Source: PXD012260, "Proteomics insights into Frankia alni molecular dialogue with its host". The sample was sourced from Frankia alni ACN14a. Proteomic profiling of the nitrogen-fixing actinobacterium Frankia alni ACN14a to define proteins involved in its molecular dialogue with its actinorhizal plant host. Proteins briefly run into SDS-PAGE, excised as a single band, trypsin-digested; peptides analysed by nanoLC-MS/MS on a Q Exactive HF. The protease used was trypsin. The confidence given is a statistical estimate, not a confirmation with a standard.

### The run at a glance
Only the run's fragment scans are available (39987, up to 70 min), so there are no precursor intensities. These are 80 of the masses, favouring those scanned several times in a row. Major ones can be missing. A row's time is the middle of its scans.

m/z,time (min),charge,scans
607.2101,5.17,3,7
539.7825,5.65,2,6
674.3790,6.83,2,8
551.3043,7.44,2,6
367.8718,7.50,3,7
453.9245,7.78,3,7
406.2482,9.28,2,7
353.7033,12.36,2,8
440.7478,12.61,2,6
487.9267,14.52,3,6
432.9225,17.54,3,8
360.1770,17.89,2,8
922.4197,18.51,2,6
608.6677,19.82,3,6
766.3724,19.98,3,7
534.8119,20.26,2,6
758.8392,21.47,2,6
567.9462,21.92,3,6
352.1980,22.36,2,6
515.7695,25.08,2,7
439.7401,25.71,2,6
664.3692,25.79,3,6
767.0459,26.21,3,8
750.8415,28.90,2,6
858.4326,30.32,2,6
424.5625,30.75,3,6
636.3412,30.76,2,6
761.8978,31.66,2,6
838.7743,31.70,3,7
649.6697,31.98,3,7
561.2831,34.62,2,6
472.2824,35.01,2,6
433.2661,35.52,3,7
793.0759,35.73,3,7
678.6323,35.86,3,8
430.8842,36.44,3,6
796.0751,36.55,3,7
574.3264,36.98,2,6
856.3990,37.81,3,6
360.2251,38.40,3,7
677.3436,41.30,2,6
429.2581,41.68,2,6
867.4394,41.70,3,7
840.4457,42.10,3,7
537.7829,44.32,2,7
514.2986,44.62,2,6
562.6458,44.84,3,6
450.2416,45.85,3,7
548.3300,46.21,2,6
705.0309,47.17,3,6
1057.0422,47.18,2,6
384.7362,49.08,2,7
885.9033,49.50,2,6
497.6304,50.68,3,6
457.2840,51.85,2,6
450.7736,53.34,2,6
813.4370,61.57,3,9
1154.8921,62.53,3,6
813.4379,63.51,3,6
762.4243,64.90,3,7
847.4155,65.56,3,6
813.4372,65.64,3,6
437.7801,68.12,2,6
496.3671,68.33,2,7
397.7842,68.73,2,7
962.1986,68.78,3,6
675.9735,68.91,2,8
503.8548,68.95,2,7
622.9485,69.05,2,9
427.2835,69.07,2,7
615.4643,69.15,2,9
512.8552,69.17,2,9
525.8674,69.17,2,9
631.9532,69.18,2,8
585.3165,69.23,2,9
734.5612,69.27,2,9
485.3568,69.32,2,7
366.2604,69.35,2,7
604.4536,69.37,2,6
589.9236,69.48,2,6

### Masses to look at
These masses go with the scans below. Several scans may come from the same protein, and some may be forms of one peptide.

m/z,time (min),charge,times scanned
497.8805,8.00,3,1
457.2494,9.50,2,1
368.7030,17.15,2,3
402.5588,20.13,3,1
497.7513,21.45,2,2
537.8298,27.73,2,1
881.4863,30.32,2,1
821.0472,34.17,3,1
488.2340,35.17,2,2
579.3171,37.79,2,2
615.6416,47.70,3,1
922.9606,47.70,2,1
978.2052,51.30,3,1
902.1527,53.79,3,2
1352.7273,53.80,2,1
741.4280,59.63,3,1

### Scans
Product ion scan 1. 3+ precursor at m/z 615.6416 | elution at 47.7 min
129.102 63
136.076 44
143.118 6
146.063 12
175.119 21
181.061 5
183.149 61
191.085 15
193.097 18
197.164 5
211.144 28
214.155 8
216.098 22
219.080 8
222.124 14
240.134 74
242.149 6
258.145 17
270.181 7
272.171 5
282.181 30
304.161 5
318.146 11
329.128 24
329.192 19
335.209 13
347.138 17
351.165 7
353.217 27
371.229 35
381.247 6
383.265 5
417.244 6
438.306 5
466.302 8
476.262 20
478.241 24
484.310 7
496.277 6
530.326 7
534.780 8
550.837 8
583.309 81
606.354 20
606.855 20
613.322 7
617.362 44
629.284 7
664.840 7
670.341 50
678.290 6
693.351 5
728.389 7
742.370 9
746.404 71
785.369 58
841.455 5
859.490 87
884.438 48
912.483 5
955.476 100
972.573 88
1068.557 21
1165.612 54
Labelled peaks: y9 at 955.476; y11++ at 583.309; internal PI-CO at 183.149; y7 at 785.369; y11 at 1165.612; y6 at 670.341; y8 at 884.438; imm(Y) at 136.076; internal PIA at 282.181; internal PI at 211.144; y9++ at 478.241; b3-H2O at 329.128; internal SQ at 216.098; y10 at 1068.557; y1 at 175.119; y4 at 476.262; y3 at 329.192; b3 at 347.138; a2 at 191.085; internal GYP at 318.146; internal QL-CO at 214.155; b2 at 219.080; y10++ at 534.780; y5 at 613.322; y12++ at 664.840; internal QL at 242.149; internal PIAVD at 496.277; internal PIAV at 381.247; y13++ at 693.351; y2 at 272.171
First choice: MSQLGYPIAVDGHFGPR
How sure: 99%
Runners-up: n/a

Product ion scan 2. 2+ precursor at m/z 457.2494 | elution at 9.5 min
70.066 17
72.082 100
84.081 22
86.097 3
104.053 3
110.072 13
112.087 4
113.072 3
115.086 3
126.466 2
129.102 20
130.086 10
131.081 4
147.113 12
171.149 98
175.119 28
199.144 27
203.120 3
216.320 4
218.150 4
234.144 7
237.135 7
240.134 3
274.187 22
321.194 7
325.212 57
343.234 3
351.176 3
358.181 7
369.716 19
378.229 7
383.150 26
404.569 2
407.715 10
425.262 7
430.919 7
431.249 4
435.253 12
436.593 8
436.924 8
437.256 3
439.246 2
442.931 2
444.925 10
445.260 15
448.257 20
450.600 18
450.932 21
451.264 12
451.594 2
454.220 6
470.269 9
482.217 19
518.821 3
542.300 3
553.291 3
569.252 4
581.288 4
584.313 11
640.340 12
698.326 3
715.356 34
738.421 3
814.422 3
Labelled peaks: imm(V) at 72.082; a2 at 171.149; y6 at 715.356; b2 at 199.144; internal MNH at 383.150; imm(K-NH3) at 84.081; y1-H2O at 129.102; internal VMNH at 482.217; imm(H) at 110.072; y1 at 147.113; y5 at 584.313; y7++ at 407.715; y1-NH3 at 130.086; y4 at 470.269; y2 at 234.144; y6++ at 358.181; internal HV at 237.135; b5 at 581.288; a5 at 553.291; y7 at 814.422; imm(M) at 104.053; internal NHV at 351.176; y6-NH3 at 698.326
First choice: VVMNHVSK
How sure: 99%
Runners-up: n/a

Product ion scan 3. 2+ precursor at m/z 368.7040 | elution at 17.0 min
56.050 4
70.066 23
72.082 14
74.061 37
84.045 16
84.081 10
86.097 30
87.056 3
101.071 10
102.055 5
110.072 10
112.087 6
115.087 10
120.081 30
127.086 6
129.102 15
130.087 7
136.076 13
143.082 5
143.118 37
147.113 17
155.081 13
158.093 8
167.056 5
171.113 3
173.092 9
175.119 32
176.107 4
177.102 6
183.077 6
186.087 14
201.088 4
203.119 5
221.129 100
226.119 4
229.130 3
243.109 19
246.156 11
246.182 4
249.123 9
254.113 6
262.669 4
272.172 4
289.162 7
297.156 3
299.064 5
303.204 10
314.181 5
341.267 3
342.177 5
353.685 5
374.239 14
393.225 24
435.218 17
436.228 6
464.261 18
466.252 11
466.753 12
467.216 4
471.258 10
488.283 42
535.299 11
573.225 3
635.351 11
Labelled peaks: a2 at 221.129; y5 at 488.283; a1 at 74.061; imm(F) at 120.081; internal NAG at 243.109; y1 at 147.113; y1-H2O at 129.102; imm(V) at 72.082; y4 at 374.239; y6 at 635.351; y3 at 303.204; y5-NH3 at 471.258; imm(K-NH3) at 84.081; b2 at 249.123; y1-NH3 at 130.087; internal NAGV at 342.177; y2 at 246.182; imm(N) at 87.056
First choice: TFNAGVK
How sure: 99%
Runners-up: n/a

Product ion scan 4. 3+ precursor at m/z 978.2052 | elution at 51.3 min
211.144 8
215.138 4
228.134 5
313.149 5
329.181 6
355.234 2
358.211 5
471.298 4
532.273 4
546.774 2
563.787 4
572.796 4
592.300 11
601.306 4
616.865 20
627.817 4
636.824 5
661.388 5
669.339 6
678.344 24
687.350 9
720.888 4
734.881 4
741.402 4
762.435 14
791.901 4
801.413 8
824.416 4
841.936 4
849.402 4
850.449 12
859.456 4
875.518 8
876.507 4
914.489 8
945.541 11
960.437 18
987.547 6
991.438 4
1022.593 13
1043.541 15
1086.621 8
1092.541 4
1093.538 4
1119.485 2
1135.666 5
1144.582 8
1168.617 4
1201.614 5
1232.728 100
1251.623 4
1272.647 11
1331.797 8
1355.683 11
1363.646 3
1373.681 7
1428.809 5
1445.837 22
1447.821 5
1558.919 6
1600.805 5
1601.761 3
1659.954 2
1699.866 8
Labelled peaks: y11 at 1232.728; b15-H2O++ at 678.344; y13 at 1445.837; y11++ at 616.865; b11 at 1043.541; y7 at 762.435; y9 at 1022.593; b18++ at 850.449; b15-H2O at 1355.683; b13-H2O++ at 592.300; b14 at 1272.647; b15++ at 687.350; b10 at 914.489; b12 at 1144.582; y8 at 875.518; y12 at 1331.797; b18 at 1699.866; b9 at 801.413; internal PL at 211.144; b15 at 1373.681; internal TIN at 329.181; y14 at 1558.919; internal IN at 228.134; b14++ at 636.824; b17 at 1600.805; y6 at 661.388; y13-NH3 at 1428.809; b13 at 1201.614; y10 at 1135.666; internal PLF at 358.211; b14-H2O++ at 627.817; b17-H2O++ at 791.901; b6 at 532.273; b18-NH3++ at 841.936; b16-H2O++ at 734.881; b12++ at 572.796; internal TL at 215.138; b13++ at 601.306; internal PLFI at 471.298; b12-H2O++ at 563.787; y15 at 1659.954
First choice: STGGTKPATLETGATINVPLFITTGEKVK picked at isotope +1
How sure: 99%
Runners-up: n/a

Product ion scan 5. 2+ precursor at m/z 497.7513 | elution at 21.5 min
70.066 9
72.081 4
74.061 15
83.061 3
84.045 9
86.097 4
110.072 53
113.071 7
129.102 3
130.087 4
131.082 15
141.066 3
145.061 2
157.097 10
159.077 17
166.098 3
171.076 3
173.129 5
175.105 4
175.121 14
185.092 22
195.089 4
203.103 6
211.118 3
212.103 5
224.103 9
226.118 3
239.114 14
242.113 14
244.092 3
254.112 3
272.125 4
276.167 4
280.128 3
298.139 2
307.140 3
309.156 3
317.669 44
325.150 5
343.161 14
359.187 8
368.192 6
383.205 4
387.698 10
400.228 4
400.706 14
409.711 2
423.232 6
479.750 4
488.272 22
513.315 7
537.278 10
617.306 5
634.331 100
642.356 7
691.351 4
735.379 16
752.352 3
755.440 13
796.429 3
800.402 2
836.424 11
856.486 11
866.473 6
Labelled peaks: y5 at 634.331; y5++ at 317.669; internal TT-H2O at 185.092; b2 at 159.077; y6 at 735.379; a2 at 131.082; imm(T) at 74.061; y1 at 175.121; b3-H2O at 242.113; b4-H2O at 343.161; y7 at 836.424; y4 at 537.278; imm(P) at 70.066; y6-H2O++ at 359.187; internal TT at 203.103; y3 at 423.232; y6++ at 368.192; internal PN at 212.103; y5-NH3 at 617.306; y2 at 276.167; y5-NH3++ at 309.156; b2-H2O at 141.066; y7-H2O++ at 409.711
First choice: ASTTPNFTR
How sure: 99%
Runners-up: n/a

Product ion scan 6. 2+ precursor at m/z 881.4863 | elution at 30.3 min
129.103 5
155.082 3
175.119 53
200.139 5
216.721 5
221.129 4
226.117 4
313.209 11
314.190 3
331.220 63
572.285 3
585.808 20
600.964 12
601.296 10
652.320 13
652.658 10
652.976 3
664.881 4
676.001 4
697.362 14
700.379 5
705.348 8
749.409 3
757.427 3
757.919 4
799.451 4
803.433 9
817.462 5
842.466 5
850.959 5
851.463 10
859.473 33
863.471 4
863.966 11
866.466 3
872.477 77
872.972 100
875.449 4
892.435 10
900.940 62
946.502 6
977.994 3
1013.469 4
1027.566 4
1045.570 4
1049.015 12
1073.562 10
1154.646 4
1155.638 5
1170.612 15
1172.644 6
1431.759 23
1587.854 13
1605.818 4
Labelled peaks: precursor-NH3++ at 872.972; precursor-H2O++ at 872.477; y2 at 331.220; y1 at 175.119; b14 at 1431.759; b15 at 1587.854; y2-H2O at 313.209; b9 at 946.502; y10-NH3 at 1155.638; b8 at 817.462; b7-H2O at 700.379; b10-H2O at 1027.566; y12++ at 664.881; a2 at 221.129; b10 at 1045.570; b8-H2O at 799.451; b6-H2O at 572.285; y14++ at 757.427; y2-NH3 at 314.190
First choice: TFNAGVKVEVATVDRR
How sure: 90%
Runners-up: n/a

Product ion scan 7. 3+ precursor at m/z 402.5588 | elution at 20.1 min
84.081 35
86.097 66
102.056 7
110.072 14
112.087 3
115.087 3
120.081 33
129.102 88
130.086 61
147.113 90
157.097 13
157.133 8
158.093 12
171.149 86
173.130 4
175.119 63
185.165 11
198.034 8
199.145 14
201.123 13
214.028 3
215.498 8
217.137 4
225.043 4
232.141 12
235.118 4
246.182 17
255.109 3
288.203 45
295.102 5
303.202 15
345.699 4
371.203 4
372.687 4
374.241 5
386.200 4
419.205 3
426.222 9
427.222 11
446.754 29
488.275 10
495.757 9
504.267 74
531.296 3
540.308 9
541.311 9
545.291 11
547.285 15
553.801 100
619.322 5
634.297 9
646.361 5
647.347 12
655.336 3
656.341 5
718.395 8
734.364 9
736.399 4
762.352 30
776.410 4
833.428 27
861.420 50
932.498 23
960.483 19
Compared with scan 3, this peptide measures about 469.26 Da heavier. Recurring here: that scan's y1, y2, y3 and y4. Shifted by that mass: scan 3's b2 to 718.395 (b6 here).
Labelled peaks: y10++ at 553.801; y1 at 147.113; y1-H2O at 129.102; a2 at 171.149; y9++ at 504.267; y1-NH3 at 130.086; imm(K-NH3) at 84.081; imm(F) at 120.081; y8++ at 446.754; a9 at 932.498; b9 at 960.483; y2 at 246.182; y3 at 303.202; b2 at 199.145; internal GV at 157.097; y10-NH3++ at 545.291; y9-NH3++ at 495.757; b6 at 718.395; y4 at 374.241; internal VDR at 371.203; y7 at 736.399; imm(R-NH3) at 112.087
First choice: VVDRTFNAGVK
How sure: 99%
Runners-up: n/a

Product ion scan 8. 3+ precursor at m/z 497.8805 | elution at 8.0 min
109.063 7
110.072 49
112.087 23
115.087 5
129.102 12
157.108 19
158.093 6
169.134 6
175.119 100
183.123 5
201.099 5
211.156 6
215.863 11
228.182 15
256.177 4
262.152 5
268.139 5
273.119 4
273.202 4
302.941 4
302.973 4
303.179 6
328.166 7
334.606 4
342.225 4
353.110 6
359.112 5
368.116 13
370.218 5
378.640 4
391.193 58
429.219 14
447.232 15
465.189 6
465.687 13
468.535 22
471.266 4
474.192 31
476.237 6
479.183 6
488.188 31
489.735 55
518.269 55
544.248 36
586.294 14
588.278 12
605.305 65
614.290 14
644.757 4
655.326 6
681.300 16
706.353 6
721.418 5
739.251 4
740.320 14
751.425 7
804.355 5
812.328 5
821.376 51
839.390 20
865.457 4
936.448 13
Labelled peaks: none made
First choice: none found
Seems to contain ions of: RVYADTDR, 2+, precursor 498.25. Ions: y1 at 175.119; b2 at 256.177; y3 at 391.193; b5 at 605.305; b6 at 706.353; y6 at 740.320; b7 at 821.376; y7 at 839.390

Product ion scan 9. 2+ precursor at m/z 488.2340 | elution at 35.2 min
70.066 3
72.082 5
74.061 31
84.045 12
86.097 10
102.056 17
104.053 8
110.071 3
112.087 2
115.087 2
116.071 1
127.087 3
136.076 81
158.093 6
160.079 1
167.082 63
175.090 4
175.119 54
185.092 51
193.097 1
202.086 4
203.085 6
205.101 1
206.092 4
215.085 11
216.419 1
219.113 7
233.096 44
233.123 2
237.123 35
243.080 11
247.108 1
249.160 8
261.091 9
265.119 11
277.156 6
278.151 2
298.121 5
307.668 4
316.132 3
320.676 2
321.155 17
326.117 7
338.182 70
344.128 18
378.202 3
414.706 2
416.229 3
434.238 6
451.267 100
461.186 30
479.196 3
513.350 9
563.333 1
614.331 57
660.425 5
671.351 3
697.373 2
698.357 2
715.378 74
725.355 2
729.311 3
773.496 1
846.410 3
Labelled peaks: y3 at 451.267; imm(Y) at 136.076; y5 at 715.378; y2 at 338.182; y4 at 614.331; y1 at 175.119; a2 at 233.096; internal TY-CO at 237.123; imm(T) at 74.061; b3-H2O at 344.128; a1 at 102.056; y2-NH3 at 321.155; imm(E-H2O) at 84.045; b2-H2O at 243.080; internal TY at 265.119; imm(L/I) at 86.097; b2 at 261.091; imm(M) at 104.053; internal YL-CO at 249.160; y1-NH3 at 158.093; y3-NH3 at 434.238; internal YL at 277.156; y4++ at 307.668; internal TYL at 378.202; y5-H2O at 697.373; imm(R-NH3) at 112.087; y5-NH3 at 698.357; y6-H2O++ at 414.706; internal TY-H2O at 247.108
First choice: EMTYLYR
How sure: 99%
Runners-up: n/a

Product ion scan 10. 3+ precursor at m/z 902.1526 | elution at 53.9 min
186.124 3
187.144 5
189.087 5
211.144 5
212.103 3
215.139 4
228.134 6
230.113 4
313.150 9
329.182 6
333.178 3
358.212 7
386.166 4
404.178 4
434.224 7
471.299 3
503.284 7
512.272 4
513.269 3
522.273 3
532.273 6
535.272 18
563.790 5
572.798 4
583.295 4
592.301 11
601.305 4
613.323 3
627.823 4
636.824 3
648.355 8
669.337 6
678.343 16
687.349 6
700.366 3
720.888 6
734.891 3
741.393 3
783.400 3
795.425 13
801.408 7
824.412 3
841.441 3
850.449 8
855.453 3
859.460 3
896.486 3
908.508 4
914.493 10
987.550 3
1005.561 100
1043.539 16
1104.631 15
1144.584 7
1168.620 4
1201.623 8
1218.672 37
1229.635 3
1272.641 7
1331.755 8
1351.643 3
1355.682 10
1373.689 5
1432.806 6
Labelled peaks: y9 at 1005.561; y11 at 1218.672; y5 at 535.272; b11 at 1043.539; b15-H2O++ at 678.343; y10 at 1104.631; y7 at 795.425; b13-H2O++ at 592.301; b10 at 914.493; b15-H2O at 1355.682; b18++ at 850.449; y6 at 648.355; y12 at 1331.755; y4 at 434.224; internal PLF at 358.212; b9 at 801.408; b12 at 1144.584; y9++ at 503.284; b14 at 1272.641; y13 at 1432.806; b15++ at 687.349; internal TIN at 329.182; internal IN at 228.134; b6 at 532.273; b12-H2O++ at 563.790; b15 at 1373.689; b2 at 189.087; internal TL-CO at 187.144; internal PL at 211.144; y8 at 908.508; internal PATLE at 512.272; b5-H2O at 386.166; b14-H2O++ at 627.823; b13++ at 601.305; internal TL at 215.139; b12++ at 572.798; b5 at 404.178; internal TGA at 230.113; internal PLFI at 471.299; y9-H2O at 987.550; b11++ at 522.273; b9-H2O at 783.400; b18-H2O++ at 841.441; b11-H2O++ at 513.269; internal PATLET at 613.323; y3 at 333.178; b14++ at 636.824; internal TGA-H2O at 212.103; b8 at 700.366; b16-H2O++ at 734.891
First choice: STGGTKPATLETGATINVPLFITTGEK
How sure: 99%
Runners-up: n/a

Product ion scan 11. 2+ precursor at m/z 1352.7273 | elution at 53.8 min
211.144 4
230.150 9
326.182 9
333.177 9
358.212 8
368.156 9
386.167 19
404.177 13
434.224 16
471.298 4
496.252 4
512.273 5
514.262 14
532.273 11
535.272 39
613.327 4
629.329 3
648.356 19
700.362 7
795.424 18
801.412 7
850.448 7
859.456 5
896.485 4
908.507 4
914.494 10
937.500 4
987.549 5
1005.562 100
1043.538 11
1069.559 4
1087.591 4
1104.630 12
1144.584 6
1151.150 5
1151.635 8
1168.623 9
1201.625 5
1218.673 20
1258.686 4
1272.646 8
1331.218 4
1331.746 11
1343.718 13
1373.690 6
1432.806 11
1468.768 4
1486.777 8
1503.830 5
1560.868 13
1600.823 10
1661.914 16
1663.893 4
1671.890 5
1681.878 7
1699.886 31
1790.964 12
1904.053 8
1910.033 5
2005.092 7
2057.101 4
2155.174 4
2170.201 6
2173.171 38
Same neutral mass as scan 10, in a different charge state and at about the same time. The peaks in common include scan 10's y6, y7, y8, y9, y10, y11, y12 and y13.
Labelled peaks: y9 at 1005.562; y5 at 535.272; y21 at 2173.171; b18 at 1699.886; y11 at 1218.673; y6 at 648.356; b5-H2O at 386.167; y7 at 795.424; y16 at 1661.914; y4 at 434.224; b6-H2O at 514.262; b5 at 404.177; precursor-H2O++ at 1343.718; y15 at 1560.868; y17 at 1790.964; y10 at 1104.630; b6 at 532.273; y13 at 1432.806; b11 at 1043.538; y12 at 1331.746; b17 at 1600.823; b10 at 914.494; internal TK at 230.150; y3 at 333.177; b14 at 1272.646; internal PLF at 358.212; b16 at 1486.777; y18 at 1904.053; b9 at 801.412; y19 at 2005.092; b8 at 700.362; b18++ at 850.448; b18-H2O at 1681.878; b12 at 1144.584; b15 at 1373.690; y22++ at 1151.150; internal PATLE at 512.273; b20 at 1910.033; y14 at 1503.830; y9-H2O at 987.549; a18 at 1671.890; y21-H2O at 2155.174; internal PL at 211.144; internal PLFI at 471.298; b21 at 2057.101; b16-H2O at 1468.768; b10-H2O at 896.485; y8 at 908.507; y25++ at 1258.686; b7 at 629.329
First choice: STGGTKPATLETGATINVPLFITTGEK
How sure: 99%
Runners-up: n/a

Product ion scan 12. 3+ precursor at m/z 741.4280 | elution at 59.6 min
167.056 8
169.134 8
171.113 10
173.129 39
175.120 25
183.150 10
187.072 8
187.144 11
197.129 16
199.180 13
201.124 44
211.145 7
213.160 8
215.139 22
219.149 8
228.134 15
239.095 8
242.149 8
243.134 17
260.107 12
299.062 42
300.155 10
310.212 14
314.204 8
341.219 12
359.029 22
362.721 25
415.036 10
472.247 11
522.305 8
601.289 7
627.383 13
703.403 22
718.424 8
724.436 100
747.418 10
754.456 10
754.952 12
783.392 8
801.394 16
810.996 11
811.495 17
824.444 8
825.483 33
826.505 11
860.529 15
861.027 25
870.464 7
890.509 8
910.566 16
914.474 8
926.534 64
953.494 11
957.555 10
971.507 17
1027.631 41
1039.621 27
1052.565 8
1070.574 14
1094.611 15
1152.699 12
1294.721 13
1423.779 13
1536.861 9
Labelled peaks: y6 at 724.436; y8 at 926.534; b2 at 201.124; a2 at 173.129; y7 at 825.483; y9 at 1039.621; y1 at 175.120; y6++ at 362.721; internal IT at 215.139; internal LE at 243.134; b9 at 971.507; b7 at 801.394; internal IT-H2O at 197.129; b10 at 1070.574; y5 at 627.383; y10 at 1152.699; internal IT-CO at 187.144; b9-H2O at 953.494; internal PL-CO at 183.150; internal IG at 171.113; internal VL at 213.160; y16++ at 890.509; b3 at 314.204; b7-H2O at 783.392; b10-H2O at 1052.565; internal PL at 211.145
First choice: TVLETQEIGVLITTPPLLER
How sure: 99%
Runners-up: n/a
Further peaks fit a co-eluting peptide: ADLEMQIESLTEELAYLKK, 3+, precursor 742.05. Ions: b2 at 187.072; b3 at 300.155; y9 at 1094.611; y11 at 1294.721; y13 at 1536.861

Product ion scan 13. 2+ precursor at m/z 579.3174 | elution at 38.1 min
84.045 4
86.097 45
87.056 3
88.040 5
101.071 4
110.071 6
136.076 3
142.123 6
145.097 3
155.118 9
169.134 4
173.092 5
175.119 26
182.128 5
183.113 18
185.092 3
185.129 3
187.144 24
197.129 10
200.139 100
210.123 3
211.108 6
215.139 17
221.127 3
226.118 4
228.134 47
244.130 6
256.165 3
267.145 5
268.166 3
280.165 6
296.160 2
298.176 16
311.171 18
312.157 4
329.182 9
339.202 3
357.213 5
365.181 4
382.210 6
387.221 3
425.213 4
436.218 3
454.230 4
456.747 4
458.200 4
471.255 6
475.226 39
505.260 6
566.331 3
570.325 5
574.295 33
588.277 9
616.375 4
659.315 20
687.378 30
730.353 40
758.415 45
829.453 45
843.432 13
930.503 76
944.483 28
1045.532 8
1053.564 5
Labelled peaks: a2 at 200.139; y9 at 930.503; b2 at 228.134; y8 at 829.453; y7 at 758.415; imm(L/I) at 86.097; y4 at 475.226; y5 at 574.295; y6 at 687.378; y1 at 175.119; b3-H2O at 311.171; b3 at 329.182; internal TAA at 244.130; b5 at 471.255; b2-NH3 at 211.108; b4-H2O at 382.210; internal LTAA at 357.213; imm(D) at 88.040; internal TA at 173.092; b5-NH3 at 454.230; imm(Q) at 101.071; imm(Q-NH3) at 84.045; internal TAA-H2O at 226.118; b3-NH3 at 312.157; y4-NH3 at 458.200; y9-H2O++ at 456.747; b2-H2O at 210.123; a1 at 87.056; internal TA-CO at 145.097; internal AAL at 256.165; internal AL at 185.129; b6-H2O at 566.331
First choice: NLTAALVGQDR
How sure: 99%
Runners-up: n/a
Further peaks fit a co-eluting peptide: ITTLAAYSYR, 2+, precursor 579.81. Ions: b2 at 215.139; y3 at 425.213; y4 at 588.277; y5 at 659.315; y6 at 730.353; y7 at 843.432; y8 at 944.483; y9 at 1045.532

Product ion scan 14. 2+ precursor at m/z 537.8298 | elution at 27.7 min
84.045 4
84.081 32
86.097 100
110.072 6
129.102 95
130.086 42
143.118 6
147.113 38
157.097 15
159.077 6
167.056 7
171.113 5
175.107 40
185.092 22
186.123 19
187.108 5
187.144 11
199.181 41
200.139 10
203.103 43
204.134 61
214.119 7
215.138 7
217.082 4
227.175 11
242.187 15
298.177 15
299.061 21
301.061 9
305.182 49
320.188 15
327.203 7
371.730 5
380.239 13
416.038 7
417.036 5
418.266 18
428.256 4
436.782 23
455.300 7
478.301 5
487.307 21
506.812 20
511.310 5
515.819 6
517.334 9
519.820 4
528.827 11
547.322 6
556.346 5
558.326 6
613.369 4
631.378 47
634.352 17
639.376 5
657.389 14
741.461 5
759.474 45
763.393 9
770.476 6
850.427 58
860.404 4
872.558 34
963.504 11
Labelled peaks: imm(L/I) at 86.097; y1-H2O at 129.102; y2 at 204.134; y3 at 305.182; y6 at 631.378; y7 at 759.474; b2 at 203.103; y1-NH3 at 130.086; a2 at 175.107; y1 at 147.113; y8 at 872.558; imm(K-NH3) at 84.081; y8++ at 436.782; b2-H2O at 185.092; y9++ at 487.307; y2-H2O at 186.123; y4 at 418.266; b3-H2O at 298.177; internal LK at 242.187; b6 at 657.389; y7++ at 380.239; precursor-H2O++ at 528.827; internal TL-CO at 187.144; y5 at 517.334; internal LKNV at 455.300; internal NV at 214.119; internal NVL at 327.203; internal TL at 215.138; b7 at 770.476; internal TG at 159.077; b5 at 558.326; y7-H2O at 741.461; y7-NH3++ at 371.730; b6-H2O at 639.376; y2-NH3 at 187.108; y9-H2O++ at 478.301; y6-H2O at 613.369
First choice: TTLKNVLTGK
How sure: 99%
Runners-up: n/a
Further peaks fit a co-eluting peptide: ILSESGTTLR, 2+, precursor 538.80. Ions: b2 at 227.175; y5 at 547.322; y6 at 634.352; y7 at 763.393; y8 at 850.427; y9 at 963.504

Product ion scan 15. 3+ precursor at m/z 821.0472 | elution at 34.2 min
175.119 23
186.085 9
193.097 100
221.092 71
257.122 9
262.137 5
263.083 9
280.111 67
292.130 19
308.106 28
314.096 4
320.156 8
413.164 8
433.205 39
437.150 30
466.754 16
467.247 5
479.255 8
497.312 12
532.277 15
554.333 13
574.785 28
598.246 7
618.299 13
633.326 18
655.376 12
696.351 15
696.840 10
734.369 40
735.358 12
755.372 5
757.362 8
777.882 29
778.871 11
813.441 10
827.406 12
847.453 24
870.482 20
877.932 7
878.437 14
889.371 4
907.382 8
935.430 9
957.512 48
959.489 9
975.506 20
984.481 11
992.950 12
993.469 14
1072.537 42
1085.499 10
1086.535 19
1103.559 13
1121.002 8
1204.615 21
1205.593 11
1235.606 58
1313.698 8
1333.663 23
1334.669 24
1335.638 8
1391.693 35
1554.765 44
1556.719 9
Labelled peaks: a2 at 193.097; b2 at 221.092; y12 at 1235.606; y10 at 957.512; y15 at 1554.765; y11 at 1072.537; y14 at 1391.693; y15++ at 777.882; y13 at 1334.669; y1 at 175.119; y9 at 870.482; b3 at 292.130; y14++ at 696.351; y17++ iso1 at 878.437; y5 at 554.333; y12++ at 618.299; y16++ at 827.406; y6 at 655.376; y19++ at 992.950; y4 at 497.312; y21++ at 1085.499; internal GQ at 186.085; internal AGQ at 257.122; y10++ at 479.255; b9 at 907.382; y17++ at 877.932; b9-H2O at 889.371
First choice: GYAGQDDTVYGVYDSGGTTGPPKR
How sure: 99%
Runners-up: n/a

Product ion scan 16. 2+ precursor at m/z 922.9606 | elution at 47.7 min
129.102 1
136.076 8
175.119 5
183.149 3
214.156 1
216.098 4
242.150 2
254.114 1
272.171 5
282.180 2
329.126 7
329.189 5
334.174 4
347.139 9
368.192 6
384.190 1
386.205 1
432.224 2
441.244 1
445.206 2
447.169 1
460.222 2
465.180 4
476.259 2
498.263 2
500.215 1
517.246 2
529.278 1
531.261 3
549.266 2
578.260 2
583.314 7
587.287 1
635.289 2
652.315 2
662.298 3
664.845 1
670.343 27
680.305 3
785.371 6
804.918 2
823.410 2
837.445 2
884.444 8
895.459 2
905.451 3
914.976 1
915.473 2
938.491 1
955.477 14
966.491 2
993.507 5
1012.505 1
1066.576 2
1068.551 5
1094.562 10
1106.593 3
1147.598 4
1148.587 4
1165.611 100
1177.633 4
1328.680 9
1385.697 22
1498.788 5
The same neutral mass as scan 1, in a different charge state and at about the same time. The peaks in common include that scan's y6, y7, y8, y9, y10, y11, y11++ and y12++.
Labelled peaks: y11 at 1165.611; y6 at 670.343; y13 at 1385.697; y9 at 955.477; b3 at 347.139; y12 at 1328.680; y8 at 884.444; imm(Y) at 136.076; y11++ at 583.314; b3-H2O at 329.126; y7 at 785.371; y14 at 1498.788; y1 at 175.119; y10 at 1068.551; y3 at 329.189; y2 at 272.171; internal LGY at 334.174; y11-NH3 at 1148.587; internal SQ at 216.098; y11-H2O at 1147.598; b6-H2O at 662.298; b6 at 680.305; y4 at 476.259; internal QL at 242.150; internal PIA at 282.180; b4 at 460.222; y15-H2O++ at 804.918; a6 at 652.315; b5 at 517.246; internal QL-CO at 214.156; y12++ at 664.845; b5-NH3 at 500.215; internal SQLG at 386.205
First choice: MSQLGYPIAVDGHFGPR
How sure: 99%
Runners-up: n/a

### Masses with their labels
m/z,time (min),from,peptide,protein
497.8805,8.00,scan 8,unknown,-
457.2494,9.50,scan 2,VVMNHVSK,AMP-dependent synthetase/ligase domain-containing protein (Q0RN82)
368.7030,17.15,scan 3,TFNAGVK,efp
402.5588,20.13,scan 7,VVDRTFNAGVK,efp
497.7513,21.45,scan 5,ASTTPNFTR,N-acetylmuramoyl-L-alanine amidase (Autolysin) (Q0RBA6)
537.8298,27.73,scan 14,TTLKNVLTGK,efp
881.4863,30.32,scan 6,TFNAGVKVEVATVDRR,efp
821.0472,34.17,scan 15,GYAGQDDTVYGVYDSGGTTGPPKR,AMP-dependent synthetase/ligase domain-containing protein (Q0RN82)
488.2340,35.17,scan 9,EMTYLYR,efp
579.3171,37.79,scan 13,NLTAALVGQDR,N-acetylmuramoyl-L-alanine amidase (Autolysin) (Q0RBA6)
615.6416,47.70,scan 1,MSQLGYPIAVDGHFGPR,N-acetylmuramoyl-L-alanine amidase (Autolysin) (Q0RBA6)
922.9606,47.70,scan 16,MSQLGYPIAVDGHFGPR,N-acetylmuramoyl-L-alanine amidase (Autolysin) (Q0RBA6)
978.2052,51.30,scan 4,STGGTKPATLETGATINVPLFITTGEKVK picked at isotope +1,efp
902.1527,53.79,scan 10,STGGTKPATLETGATINVPLFITTGEK,efp
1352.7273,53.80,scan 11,STGGTKPATLETGATINVPLFITTGEK,efp
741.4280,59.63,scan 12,TVLETQEIGVLITTPPLLER,AMP-dependent synthetase/ligase domain-containing protein (Q0RN82)

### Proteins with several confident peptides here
- Scans 1, 5, 13 and 16: 3 peptides of N-acetylmuramoyl-L-alanine amidase (Autolysin) (FRAAL6657, Q0RBA6). These scans cover residues 158-177 and 187-203 of its 233 residues.
- Scans 2, 12 and 15: 3 peptides of AMP-dependent synthetase/ligase domain-containing protein (FRAAL2358, Q0RN82). These scans cover residues 101-124, 215-234 and 332-339 of its 385 residues.
- Scans 3, 4, 6, 7, 9, 10, 11 and 14: 7 peptides of Elongation factor P (efp, Q0RF73). These scans cover residues 29-65 and 135-163 of its 177 residues.